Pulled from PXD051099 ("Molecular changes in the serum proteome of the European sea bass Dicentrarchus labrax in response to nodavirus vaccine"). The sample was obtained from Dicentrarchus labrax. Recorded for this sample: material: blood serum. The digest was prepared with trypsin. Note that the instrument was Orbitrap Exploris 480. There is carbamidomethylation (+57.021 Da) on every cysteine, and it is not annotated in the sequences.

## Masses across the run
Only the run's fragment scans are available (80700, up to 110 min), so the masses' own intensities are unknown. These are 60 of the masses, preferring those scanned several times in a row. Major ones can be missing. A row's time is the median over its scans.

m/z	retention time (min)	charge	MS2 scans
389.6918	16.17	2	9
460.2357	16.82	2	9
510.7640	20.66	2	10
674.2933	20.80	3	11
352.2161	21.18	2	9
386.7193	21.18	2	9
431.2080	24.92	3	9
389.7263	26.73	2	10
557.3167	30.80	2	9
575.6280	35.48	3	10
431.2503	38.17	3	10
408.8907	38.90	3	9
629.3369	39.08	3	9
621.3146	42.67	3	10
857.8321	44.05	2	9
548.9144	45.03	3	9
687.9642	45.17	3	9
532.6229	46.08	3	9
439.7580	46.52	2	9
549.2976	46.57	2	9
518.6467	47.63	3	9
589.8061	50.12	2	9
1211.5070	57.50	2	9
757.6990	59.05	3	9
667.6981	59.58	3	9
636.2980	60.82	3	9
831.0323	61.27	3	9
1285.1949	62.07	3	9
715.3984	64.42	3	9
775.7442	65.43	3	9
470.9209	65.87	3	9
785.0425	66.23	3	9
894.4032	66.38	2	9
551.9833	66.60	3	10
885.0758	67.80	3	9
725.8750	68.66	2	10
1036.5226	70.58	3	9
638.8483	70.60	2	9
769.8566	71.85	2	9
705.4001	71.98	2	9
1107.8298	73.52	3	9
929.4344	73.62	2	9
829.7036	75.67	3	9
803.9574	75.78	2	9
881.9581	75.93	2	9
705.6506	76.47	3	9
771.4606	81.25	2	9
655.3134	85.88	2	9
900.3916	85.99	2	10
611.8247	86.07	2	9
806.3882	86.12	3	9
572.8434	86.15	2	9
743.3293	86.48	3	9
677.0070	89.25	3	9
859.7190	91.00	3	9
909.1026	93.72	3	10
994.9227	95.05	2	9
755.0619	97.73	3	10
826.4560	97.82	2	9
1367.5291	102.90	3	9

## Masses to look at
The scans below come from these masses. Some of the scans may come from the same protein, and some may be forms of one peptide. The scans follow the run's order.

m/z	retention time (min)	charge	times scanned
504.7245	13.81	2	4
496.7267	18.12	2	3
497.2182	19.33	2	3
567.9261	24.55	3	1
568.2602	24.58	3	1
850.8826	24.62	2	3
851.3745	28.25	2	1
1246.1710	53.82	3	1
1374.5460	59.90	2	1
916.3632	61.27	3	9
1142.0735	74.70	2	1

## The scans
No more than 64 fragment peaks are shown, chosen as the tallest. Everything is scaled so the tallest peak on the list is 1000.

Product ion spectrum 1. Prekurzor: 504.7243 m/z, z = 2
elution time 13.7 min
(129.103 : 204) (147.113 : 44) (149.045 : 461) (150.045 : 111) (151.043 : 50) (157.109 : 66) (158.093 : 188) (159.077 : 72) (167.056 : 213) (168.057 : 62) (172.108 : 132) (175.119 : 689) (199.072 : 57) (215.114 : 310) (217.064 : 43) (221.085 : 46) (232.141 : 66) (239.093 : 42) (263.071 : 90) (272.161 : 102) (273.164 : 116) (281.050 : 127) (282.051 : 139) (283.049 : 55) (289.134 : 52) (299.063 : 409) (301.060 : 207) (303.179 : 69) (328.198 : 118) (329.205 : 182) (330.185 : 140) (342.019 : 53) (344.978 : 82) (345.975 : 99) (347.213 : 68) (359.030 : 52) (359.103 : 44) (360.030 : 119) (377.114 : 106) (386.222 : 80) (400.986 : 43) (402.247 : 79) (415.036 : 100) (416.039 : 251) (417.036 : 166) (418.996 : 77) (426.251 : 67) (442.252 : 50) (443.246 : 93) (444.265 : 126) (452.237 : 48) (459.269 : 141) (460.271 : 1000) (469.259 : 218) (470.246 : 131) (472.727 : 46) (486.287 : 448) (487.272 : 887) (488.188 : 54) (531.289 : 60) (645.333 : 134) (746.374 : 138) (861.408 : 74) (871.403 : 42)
What each peak is: 175.119 = y1 +R, 303.179 = y2 +Q, 402.247 = y3 +V, 531.289 = y4 +E, 645.333 = y5 +N, 746.374 = y6 +T, 861.408 = y7 +D, 263.071 = b2 +M[Oxidation]D, 157.109 = y1-H2O, 158.093 = y1-NH3, 199.072 = b2-CH4SO, 472.727 = p-CH4SO^2+
Match: M[Oxidation]DTNEVQR, confident

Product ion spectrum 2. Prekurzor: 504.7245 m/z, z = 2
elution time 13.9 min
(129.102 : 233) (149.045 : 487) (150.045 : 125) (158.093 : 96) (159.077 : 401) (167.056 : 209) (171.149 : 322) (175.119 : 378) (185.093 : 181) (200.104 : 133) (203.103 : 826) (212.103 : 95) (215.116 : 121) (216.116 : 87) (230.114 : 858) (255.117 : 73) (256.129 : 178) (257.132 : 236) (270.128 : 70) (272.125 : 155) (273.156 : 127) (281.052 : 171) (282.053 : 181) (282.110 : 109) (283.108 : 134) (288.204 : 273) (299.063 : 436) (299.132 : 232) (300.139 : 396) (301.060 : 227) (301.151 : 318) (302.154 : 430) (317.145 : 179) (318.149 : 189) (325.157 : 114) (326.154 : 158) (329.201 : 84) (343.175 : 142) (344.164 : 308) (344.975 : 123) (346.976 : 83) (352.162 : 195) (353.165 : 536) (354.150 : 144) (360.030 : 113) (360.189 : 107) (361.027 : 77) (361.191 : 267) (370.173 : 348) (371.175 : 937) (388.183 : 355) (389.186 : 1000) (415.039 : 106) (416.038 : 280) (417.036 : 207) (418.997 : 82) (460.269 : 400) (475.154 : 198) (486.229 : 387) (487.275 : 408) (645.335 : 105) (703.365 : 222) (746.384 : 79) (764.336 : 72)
Same precursor as scan 1 and at about the same time. The peaks in common include scan 1's y1, y5 and y6.
What each peak is: 175.119 = y1 +R, 645.335 = y5, 746.384 = y6 +T, 158.093 = y1-NH3
Match: M[Oxidation]DTNEVQR, probable

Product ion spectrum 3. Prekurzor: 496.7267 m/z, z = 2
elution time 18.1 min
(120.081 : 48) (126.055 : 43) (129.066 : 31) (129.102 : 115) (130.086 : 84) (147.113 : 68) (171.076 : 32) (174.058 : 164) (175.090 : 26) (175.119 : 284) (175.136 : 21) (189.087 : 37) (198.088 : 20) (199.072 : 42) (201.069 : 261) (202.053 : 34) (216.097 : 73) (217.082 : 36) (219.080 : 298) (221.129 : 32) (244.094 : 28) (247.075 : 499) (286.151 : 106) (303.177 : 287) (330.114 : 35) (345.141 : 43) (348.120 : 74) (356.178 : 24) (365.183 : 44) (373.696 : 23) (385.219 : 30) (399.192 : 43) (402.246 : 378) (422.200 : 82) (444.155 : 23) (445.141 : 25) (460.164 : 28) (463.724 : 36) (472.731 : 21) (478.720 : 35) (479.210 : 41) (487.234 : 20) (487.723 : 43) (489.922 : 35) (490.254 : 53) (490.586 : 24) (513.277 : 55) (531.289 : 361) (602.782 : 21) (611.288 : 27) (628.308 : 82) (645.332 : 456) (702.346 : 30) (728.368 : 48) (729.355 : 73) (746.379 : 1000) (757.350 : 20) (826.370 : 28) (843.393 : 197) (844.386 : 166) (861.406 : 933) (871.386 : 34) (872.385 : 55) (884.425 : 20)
Compared with scan 1, the neutral mass is about 16.00 Da lighter. The peaks in common include scan 1's y1, y2, y3, y4, y5, y6 and y7. Moved by the same mass: scan 1's b2 to 247.075.
What each peak is: 175.119 = y1 +R, 303.177 = y2 +Q, 402.246 = y3 +V, 531.289 = y4 +E, 645.332 = y5 +N, 746.379 = y6 +T, 373.696 = y6^2+, 861.406 = y7 +D, 247.075 = b2 +MD, 348.120 = b3 +T, 286.151 = y2-NH3, 385.219 = y3-NH3, 513.277 = y4-H2O, 628.308 = y5-NH3, 728.368 = y6-H2O, 729.355 = y6-NH3, 365.183 = y6-NH3^2+, 843.393 = y7-H2O, 844.386 = y7-NH3, 422.200 = y7-H2O^2+, 330.114 = b3-H2O, 444.155 = b4-H2O, 445.141 = b4-NH3, 219.080 = a2, 487.723 = p-H2O^2+, 189.087 = internal-DT-CO, 198.088 = internal-TN-H2O, 199.072 = internal-DT-H2O, 216.097 = internal-TN, 217.082 = internal-DT, 244.094 = internal-NE, 345.141 = internal-TNE, 460.164 = internal-DTNE
Match: MDTNEVQR, confident

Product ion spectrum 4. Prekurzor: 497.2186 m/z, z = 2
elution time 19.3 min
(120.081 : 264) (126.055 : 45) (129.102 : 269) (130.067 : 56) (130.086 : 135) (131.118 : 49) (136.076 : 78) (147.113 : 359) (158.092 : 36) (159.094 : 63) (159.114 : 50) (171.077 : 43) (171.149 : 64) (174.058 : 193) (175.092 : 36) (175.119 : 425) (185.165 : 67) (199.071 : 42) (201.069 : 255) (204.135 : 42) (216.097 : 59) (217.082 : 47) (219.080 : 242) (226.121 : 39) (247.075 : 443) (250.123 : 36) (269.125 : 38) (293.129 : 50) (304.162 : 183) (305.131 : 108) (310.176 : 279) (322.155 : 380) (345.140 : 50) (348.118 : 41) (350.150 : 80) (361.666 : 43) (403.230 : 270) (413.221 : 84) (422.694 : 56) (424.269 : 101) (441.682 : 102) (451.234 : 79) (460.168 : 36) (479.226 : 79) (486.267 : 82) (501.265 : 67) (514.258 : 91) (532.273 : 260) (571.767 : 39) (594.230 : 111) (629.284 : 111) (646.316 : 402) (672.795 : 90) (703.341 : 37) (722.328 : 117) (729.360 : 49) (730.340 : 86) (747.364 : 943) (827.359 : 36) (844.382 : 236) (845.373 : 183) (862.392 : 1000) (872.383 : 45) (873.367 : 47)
Against scan 3, this peptide measures about 0.98 Da heavier. Recurring here: that scan's b2 and y1. Moved by the same mass: scan 3's y2 to 304.162, y3 to 403.230, y4 to 532.273, y5 to 646.316, y6 to 747.364.
What each peak is: 175.119 = y1 +R, 304.162 = y2 +Q[Deamidated], 403.230 = y3 +V, 532.273 = y4 +E, 646.316 = y5 +N, 747.364 = y6 +T, 862.392 = y7 +D, 247.075 = b2 +MD, 158.092 = y1-NH3, 514.258 = y4-H2O, 629.284 = y5-NH3, 729.360 = y6-H2O, 730.340 = y6-NH3, 844.382 = y7-H2O, 422.694 = y7-H2O^2+, 219.080 = a2, 199.071 = internal-DT-H2O, 216.097 = internal-TN, 217.082 = internal-DT, 345.140 = internal-TNE, 460.168 = internal-DTNE
Match: MDTNEVQ[Deamidated]R, confident

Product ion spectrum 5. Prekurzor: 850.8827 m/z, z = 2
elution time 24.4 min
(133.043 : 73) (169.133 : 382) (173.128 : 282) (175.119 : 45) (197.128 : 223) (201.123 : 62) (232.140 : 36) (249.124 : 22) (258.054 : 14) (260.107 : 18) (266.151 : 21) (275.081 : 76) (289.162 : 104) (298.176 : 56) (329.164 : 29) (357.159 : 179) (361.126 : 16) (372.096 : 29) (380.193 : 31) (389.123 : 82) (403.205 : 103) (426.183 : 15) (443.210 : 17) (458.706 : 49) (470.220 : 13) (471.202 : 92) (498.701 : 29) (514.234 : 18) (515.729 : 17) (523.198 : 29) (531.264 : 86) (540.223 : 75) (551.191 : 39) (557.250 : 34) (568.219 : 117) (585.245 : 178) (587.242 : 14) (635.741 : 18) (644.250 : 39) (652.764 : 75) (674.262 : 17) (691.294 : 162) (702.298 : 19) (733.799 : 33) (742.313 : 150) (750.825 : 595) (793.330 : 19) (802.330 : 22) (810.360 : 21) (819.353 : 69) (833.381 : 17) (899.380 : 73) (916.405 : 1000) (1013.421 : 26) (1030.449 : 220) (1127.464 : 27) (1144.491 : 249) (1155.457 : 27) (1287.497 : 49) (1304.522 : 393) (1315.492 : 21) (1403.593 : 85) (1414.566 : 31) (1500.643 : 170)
What each peak is: 175.119 = y1 +R, 232.140 = y2 +G, 289.162 = y3 +G, 403.205 = y4 +N, 531.264 = y5 +Q, 691.294 = y6 +C, 819.353 = y7 +Q, 916.405 = y8 +P, 458.706 = y8^2+, 1030.449 = y9 +N, 515.729 = y9^2+, 1144.491 = y10 +N, 1304.522 = y11 +C, 652.764 = y11^2+, 1403.593 = y12 +V, 702.298 = y12^2+, 1500.643 = y13 +P, 750.825 = y13^2+, 201.123 = b2 +SI, 298.176 = b3 +P, 514.234 = y5-NH3, 674.262 = y6-NH3, 802.330 = y7-NH3, 899.380 = y8-NH3, 1013.421 = y9-NH3, 1127.464 = y10-NH3, 1287.497 = y11-NH3, 644.250 = y11-NH3^2+, 742.313 = y13-NH3^2+, 173.128 = a2, 169.133 = internal-PV-CO, 197.128 = internal-PV, 260.107 = internal-VC, 275.081 = internal-CN, 357.159 = internal-PVC, 389.123 = internal-CNN, 471.202 = internal-PVCN, 585.245 = internal-PVCNN, 133.043 = imm. C(cam)
Match: SIPVCNNPQCQNGGR, confident

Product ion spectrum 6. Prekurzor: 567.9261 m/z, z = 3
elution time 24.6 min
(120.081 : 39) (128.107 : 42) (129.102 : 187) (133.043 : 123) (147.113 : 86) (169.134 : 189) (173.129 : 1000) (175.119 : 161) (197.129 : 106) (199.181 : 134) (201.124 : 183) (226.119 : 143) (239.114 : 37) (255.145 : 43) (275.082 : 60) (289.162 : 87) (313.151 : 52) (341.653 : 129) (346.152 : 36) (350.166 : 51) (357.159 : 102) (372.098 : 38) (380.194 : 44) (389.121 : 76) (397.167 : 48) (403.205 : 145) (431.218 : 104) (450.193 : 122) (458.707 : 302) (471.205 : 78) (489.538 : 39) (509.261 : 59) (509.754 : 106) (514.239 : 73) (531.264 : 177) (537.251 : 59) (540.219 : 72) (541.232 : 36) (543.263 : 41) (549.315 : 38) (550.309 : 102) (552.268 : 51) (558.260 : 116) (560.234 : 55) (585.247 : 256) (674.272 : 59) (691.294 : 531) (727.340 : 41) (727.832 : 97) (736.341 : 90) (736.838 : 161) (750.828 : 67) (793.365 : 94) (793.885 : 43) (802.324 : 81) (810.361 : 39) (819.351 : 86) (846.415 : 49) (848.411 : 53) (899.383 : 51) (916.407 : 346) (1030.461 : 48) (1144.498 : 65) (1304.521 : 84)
What each peak is: 175.119 = y1 +R, 289.162 = y3 +GG, 403.205 = y4 +N, 531.264 = y5 +Q, 691.294 = y6 +C, 346.152 = y6^2+, 819.351 = y7 +Q, 916.407 = y8 +P, 458.707 = y8^2+, 1144.498 = y10 +NN, 1304.521 = y11 +C, 750.828 = y13^2+ +PV, 201.124 = b2 +SI, 514.239 = y5-NH3, 674.272 = y6-NH3, 802.324 = y7-NH3, 899.383 = y8-NH3, 450.193 = y8-NH3^2+, 173.129 = a2, 169.134 = internal-PV-CO, 197.129 = internal-PV, 226.119 = internal-PQ, 275.082 = internal-CN, 357.159 = internal-PVC, 389.121 = internal-CNN, 471.205 = internal-PVCN, 585.247 = internal-PVCNN, 133.043 = imm. C(cam)
Match: SIPVCNNPQCQNGGR at M+1, confident

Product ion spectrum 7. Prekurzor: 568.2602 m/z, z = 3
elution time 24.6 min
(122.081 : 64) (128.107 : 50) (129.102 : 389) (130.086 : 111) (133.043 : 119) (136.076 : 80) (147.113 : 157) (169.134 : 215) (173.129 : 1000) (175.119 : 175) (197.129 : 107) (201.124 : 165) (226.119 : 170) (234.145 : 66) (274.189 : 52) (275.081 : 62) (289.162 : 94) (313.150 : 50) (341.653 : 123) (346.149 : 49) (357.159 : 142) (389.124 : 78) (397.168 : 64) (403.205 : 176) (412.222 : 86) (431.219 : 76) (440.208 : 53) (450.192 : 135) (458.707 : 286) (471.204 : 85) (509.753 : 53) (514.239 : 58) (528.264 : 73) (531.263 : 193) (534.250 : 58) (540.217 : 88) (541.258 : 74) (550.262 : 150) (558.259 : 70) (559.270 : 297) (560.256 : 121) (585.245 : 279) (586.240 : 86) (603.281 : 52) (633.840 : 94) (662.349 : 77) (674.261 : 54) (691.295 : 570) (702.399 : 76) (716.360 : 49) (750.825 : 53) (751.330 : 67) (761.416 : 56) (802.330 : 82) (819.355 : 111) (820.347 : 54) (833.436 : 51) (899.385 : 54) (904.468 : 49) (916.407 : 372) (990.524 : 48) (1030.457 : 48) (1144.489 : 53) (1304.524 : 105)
What each peak is: 175.119 = y1 +R, 289.162 = y3 +GG, 403.205 = y4 +N, 531.263 = y5 +Q, 691.295 = y6 +C, 346.149 = y6^2+, 819.355 = y7 +Q, 916.407 = y8 +P, 458.707 = y8^2+, 1030.457 = y9 +N, 1144.489 = y10 +N, 1304.524 = y11 +C, 750.825 = y13^2+ +PV, 201.124 = b2 +SI, 514.239 = y5-NH3, 802.330 = y7-NH3, 899.385 = y8-NH3, 450.192 = y8-NH3^2+, 173.129 = a2, 169.134 = internal-PV-CO, 197.129 = internal-PV, 226.119 = internal-PQ, 275.081 = internal-CN, 357.159 = internal-PVC, 389.124 = internal-CNN, 471.204 = internal-PVCN, 585.245 = internal-PVCNN, 133.043 = imm. C(cam), 751.330 = y13^2+ M+1
Match: SIPVCNNPQCQNGGR at M+2, confident

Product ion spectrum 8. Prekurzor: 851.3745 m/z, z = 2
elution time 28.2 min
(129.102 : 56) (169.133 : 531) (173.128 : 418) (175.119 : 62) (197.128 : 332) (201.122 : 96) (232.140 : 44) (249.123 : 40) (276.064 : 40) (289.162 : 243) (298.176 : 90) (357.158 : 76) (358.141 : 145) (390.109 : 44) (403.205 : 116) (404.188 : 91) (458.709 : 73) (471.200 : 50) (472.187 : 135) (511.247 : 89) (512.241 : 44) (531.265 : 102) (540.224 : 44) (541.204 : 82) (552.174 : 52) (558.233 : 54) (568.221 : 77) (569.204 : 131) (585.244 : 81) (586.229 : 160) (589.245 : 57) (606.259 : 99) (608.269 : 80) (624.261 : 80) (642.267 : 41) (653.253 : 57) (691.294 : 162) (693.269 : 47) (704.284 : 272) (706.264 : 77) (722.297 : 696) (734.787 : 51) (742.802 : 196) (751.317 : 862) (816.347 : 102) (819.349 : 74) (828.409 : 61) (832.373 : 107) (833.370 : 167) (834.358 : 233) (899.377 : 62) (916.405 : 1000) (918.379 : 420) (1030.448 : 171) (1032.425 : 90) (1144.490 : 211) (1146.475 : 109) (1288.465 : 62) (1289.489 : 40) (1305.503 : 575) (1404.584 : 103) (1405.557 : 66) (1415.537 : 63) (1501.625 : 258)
Compared with scan 5, the neutral mass is about 0.98 Da heavier. Recurring here: scan 5's y3, y4, y5, y6, y7, y8, y8^2+ and y9. Shifted by that mass, divided by the ion's charge: that scan's y11 to 1305.503, y11^2+ to 653.253, y12 to 1404.584, y13 to 1501.625, y13^2+ to 751.317.
What each peak is: 175.119 = y1 +R, 232.140 = y2 +G, 289.162 = y3 +G, 403.205 = y4 +N, 531.265 = y5 +Q, 691.294 = y6 +C, 819.349 = y7 +Q, 916.405 = y8 +P, 458.709 = y8^2+, 1030.448 = y9 +N, 1305.503 = y11 +CN[Deamidated], 653.253 = y11^2+, 1404.584 = y12 +V, 1501.625 = y13 +P, 751.317 = y13^2+, 201.122 = b2 +SI, 298.176 = b3 +P, 899.377 = y8-NH3, 742.802 = y13-NH3^2+, 173.128 = a2, 169.133 = internal-PV-CO, 197.128 = internal-PV, 276.064 = internal-CN[Deamidated], 357.158 = internal-PVC, 390.109 = internal-CN[Deamidated]N, 472.187 = internal-PVCN[Deamidated], 586.229 = internal-PVCN[Deamidated]N
Match: SIPVCN[Deamidated]NPQCQNGGR, confident

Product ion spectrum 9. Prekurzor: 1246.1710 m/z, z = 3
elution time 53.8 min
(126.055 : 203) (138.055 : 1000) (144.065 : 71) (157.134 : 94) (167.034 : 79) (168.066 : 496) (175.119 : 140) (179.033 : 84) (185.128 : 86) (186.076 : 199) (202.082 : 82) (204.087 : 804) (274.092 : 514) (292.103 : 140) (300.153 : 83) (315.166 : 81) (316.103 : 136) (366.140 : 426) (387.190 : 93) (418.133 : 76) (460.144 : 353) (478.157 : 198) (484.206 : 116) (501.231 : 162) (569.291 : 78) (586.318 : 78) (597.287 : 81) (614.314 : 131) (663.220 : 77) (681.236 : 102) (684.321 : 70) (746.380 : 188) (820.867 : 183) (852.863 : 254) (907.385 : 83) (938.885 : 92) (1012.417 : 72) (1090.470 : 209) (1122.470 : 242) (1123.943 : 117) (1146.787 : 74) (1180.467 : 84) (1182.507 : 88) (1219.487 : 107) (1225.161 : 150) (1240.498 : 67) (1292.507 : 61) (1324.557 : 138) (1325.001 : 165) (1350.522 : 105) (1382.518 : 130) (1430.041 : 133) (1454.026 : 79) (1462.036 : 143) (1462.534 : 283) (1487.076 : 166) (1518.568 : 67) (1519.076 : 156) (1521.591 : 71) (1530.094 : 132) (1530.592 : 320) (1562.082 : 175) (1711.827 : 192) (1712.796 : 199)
What each peak is: 175.119 = y1 +R, 746.380 = y6, 852.863 = y13^2+, 938.885 = y15^2+ +GD, 1012.417 = y16^2+ +F, 1122.470 = y18^2+ +GY, 1462.036 = y23^2+, 1518.568 = y24^2+ +L, 1562.082 = y25^2+ +S, 185.128 = b2 +LA, 300.153 = b3 +D, 387.190 = b4 +S, 501.231 = b5 +N, 614.314 = b6 +L, 820.867 = y13-CH4SO^2+, 1530.094 = y25-CH4SO^2+, 484.206 = b5-NH3, 597.287 = b6-NH3, 684.321 = b7-NH3, 1430.041 = b24-NH3^2+, 1487.076 = b25-H2O^2+, 157.134 = a2, 586.318 = a6, 1240.498 = p-NH3^3+, 315.166 = internal-SNL, 478.157 = internal-M[Oxidation]DTN, 1462.534 = y23^2+ M+1, 1519.076 = y24^2+ M+1, 1530.592 = y25-CH4SO^2+ M+1
Match: LADSNLSLCDCEDGYFGDHCENRM[Oxidation]DTNEVQR, probable

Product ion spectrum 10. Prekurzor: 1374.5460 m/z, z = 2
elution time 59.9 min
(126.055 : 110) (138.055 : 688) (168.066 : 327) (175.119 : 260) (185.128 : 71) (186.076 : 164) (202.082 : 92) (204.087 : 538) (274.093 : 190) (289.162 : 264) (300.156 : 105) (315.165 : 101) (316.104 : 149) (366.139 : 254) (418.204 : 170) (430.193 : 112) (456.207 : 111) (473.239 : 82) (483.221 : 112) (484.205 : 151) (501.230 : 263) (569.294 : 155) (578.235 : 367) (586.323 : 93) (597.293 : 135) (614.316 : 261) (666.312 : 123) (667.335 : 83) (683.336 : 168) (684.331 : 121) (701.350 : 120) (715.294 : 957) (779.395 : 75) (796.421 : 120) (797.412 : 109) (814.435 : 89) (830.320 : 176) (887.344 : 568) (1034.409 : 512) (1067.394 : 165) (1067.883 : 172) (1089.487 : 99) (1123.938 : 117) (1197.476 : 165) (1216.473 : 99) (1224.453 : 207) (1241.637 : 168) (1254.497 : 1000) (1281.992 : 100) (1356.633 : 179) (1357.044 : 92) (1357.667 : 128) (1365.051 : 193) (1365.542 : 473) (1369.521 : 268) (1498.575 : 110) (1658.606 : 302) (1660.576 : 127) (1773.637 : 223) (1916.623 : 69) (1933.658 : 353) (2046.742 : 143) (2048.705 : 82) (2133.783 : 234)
What each peak is: 175.119 = y1 +R, 289.162 = y2 +N, 418.204 = y3 +E, 578.235 = y4 +C, 715.294 = y5 +H, 830.320 = y6 +D, 887.344 = y7 +G, 1034.409 = y8 +F, 1197.476 = y9 +Y, 1254.497 = y10 +G, 1369.521 = y11 +D, 1498.575 = y12 +E, 1658.606 = y13 +C, 1773.637 = y14 +D, 1933.658 = y15 +C, 2046.742 = y16 +L, 2133.783 = y17 +S, 1067.394 = y17^2+, 1123.938 = y18^2+ +L, 1224.453 = y20^2+ +SN, 1281.992 = y21^2+ +D, 185.128 = b2 +LA, 300.156 = b3 +D, 501.230 = b5 +SN, 614.316 = b6 +L, 701.350 = b7 +S, 814.435 = b8 +L, 1089.487 = b10 +CD, 1916.623 = y15-NH3, 483.221 = b5-H2O, 484.205 = b5-NH3, 597.293 = b6-NH3, 683.336 = b7-H2O, 684.331 = b7-NH3, 796.421 = b8-H2O, 797.412 = b8-NH3, 473.239 = a5, 586.323 = a6, 1365.051 = p-H2O^2+, 1365.542 = p-NH3^2+, 202.082 = internal-SN, 315.165 = internal-SNL, 430.193 = internal-DSNL
Match: LADSNLSLCDCEDGYFGDHCENR at M+1, confident

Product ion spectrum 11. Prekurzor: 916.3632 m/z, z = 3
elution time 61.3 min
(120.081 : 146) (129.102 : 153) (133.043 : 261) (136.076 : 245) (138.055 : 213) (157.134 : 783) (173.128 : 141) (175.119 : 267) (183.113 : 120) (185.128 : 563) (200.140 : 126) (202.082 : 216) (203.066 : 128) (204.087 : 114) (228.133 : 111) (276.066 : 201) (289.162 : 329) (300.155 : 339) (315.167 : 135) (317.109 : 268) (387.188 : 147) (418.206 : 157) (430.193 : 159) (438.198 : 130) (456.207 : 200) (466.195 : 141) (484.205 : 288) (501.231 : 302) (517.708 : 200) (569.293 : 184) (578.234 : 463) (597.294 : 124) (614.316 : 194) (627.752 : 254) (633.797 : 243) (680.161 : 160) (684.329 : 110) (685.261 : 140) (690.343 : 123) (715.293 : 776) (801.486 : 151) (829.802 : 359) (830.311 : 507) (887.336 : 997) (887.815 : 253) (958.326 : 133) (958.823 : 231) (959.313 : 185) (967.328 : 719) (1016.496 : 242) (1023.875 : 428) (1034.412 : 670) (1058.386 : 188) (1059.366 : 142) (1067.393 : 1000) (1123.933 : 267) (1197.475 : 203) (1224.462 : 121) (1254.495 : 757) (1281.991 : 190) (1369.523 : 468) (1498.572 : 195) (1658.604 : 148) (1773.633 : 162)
Compared with scan 9, the neutral mass is about 989.42 Da lighter. Shared peaks include that scan's b2, b3, b4, b5, b6 and y1. Moved by the same mass, divided by the ion's charge: that scan's y16^2+ to 517.708 (y8^2+ here), y18^2+ to 627.752 (y10^2+ here), y23^2+ to 967.328 (y15^2+ here), y24^2+ to 1023.875 (y16^2+ here), y25^2+ to 1067.393 (y17^2+ here).
What each peak is: 175.119 = y1 +R, 289.162 = y2 +N, 418.206 = y3 +E, 578.234 = y4 +C, 715.293 = y5 +H, 887.336 = y7 +GD, 1034.412 = y8 +F, 517.708 = y8^2+, 1197.475 = y9 +Y, 1254.495 = y10 +G, 627.752 = y10^2+, 1369.523 = y11 +D, 685.261 = y11^2+, 1498.572 = y12 +E, 1658.604 = y13 +C, 829.802 = y13^2+, 1773.633 = y14 +D, 967.328 = y15^2+ +C, 1023.875 = y16^2+ +L, 1067.393 = y17^2+ +S, 1123.933 = y18^2+ +L, 1224.462 = y20^2+ +SN, 1281.991 = y21^2+ +D, 185.128 = b2 +LA, 300.155 = b3 +D, 387.188 = b4 +S, 501.231 = b5 +N, 614.316 = b6 +L, 958.326 = y15-H2O^2+, 958.823 = y15-NH3^2+, 1058.386 = y17-H2O^2+, 484.205 = b5-NH3, 597.294 = b6-NH3, 157.134 = a2, 200.140 = internal-NL-CO, 202.082 = internal-SN, 203.066 = internal-DS, 228.133 = internal-NL, 276.066 = internal-CD, 315.167 = internal-SNL, 317.109 = internal-DSN, 430.193 = internal-DSNL, 120.081 = imm. F, 133.043 = imm. C(cam), 136.076 = imm. Y, 830.311 = y13^2+ M+1
Match: LADSNLSLCDCEDGYFGDHCENR, confident

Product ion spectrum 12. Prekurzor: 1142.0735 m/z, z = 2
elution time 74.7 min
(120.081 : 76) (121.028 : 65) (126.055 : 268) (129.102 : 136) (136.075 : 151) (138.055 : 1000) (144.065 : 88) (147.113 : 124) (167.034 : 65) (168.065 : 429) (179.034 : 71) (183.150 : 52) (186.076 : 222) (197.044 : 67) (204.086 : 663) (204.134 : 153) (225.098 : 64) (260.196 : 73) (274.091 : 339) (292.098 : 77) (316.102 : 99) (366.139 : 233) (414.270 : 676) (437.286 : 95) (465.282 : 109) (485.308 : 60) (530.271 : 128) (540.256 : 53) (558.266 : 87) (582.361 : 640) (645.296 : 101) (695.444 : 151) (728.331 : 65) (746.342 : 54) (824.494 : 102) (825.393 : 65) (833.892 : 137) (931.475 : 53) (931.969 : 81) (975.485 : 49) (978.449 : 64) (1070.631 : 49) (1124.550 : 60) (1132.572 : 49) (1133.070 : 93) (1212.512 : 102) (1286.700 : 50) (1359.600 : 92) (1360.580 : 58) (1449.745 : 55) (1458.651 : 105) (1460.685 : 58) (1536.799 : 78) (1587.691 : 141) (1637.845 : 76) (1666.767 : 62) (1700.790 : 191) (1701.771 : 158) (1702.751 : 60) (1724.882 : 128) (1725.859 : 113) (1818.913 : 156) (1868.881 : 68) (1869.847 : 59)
What each peak is: 147.113 = y1 +K, 204.134 = y2 +G, 414.270 = y4 +PL, 485.308 = y5 +A, 582.361 = y6 +P, 695.444 = y7 +L, 824.494 = y8 +E, 1070.631 = y10 +FV, 1286.700 = y12 +TD, 1449.745 = y13 +Y, 1536.799 = y14 +S, 1637.845 = y15 +T, 1724.882 = y16 +S, 931.475 = y17^2+ +H, 558.266 = b5, 645.296 = b6 +S, 746.342 = b7 +T, 1212.512 = b11, 1359.600 = b12 +F, 1458.651 = b13 +V, 1587.691 = b14 +E, 1700.790 = b15 +L, 1868.881 = b17 +PA, 129.102 = y1-H2O, 540.256 = b5-H2O, 728.331 = b7-H2O, 978.449 = b9-H2O, 530.271 = a5, 1132.572 = p-H2O^2+, 1133.070 = p-NH3^2+, 225.098 = internal-SH, 120.081 = imm. F, 136.075 = imm. Y, 931.969 = y17^2+ M+1
Match: VAYSHSTSYTDFVELPAPLGK at M+1, confident

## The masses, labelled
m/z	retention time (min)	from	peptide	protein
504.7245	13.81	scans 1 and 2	M[Oxidation]DTNEVQR	EGF-like domain-containing protein (A0A8C4H5Z3)
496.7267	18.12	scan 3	MDTNEVQR	EGF-like domain-containing protein (A0A8C4H5Z3)
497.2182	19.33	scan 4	MDTNEVQ[Deamidated]R	EGF-like domain-containing protein (A0A8C4H5Z3)
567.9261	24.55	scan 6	SIPVCNNPQCQNGGR at M+1	EGF-like domain-containing protein (A0A8C4H5Z3)
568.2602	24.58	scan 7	SIPVCNNPQCQNGGR at M+2	EGF-like domain-containing protein (A0A8C4H5Z3)
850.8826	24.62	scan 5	SIPVCNNPQCQNGGR	EGF-like domain-containing protein (A0A8C4H5Z3)
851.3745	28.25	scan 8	SIPVCN[Deamidated]NPQCQNGGR	EGF-like domain-containing protein (A0A8C4H5Z3)
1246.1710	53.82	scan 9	LADSNLSLCDCEDGYFGDHCENRM[Oxidation]DTNEVQR	EGF-like domain-containing protein (A0A8C4H5Z3)
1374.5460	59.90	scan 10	LADSNLSLCDCEDGYFGDHCENR at M+1	EGF-like domain-containing protein (A0A8C4H5Z3)
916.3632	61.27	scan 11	LADSNLSLCDCEDGYFGDHCENR	EGF-like domain-containing protein (A0A8C4H5Z3)
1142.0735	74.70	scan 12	VAYSHSTSYTDFVELPAPLGK at M+1	EGF-like domain-containing protein (A0A8C4H5Z3)

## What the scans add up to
- Scans 1, 2, 3, 4, 5, 6, 7, 8, 9, 10, 11 and 12: 5 peptides of EGF-like domain-containing protein (LOC127374539, A0A8C4H5Z3). These scans cover residues 420-440, 456-470 and 474-504 of its 540 residues.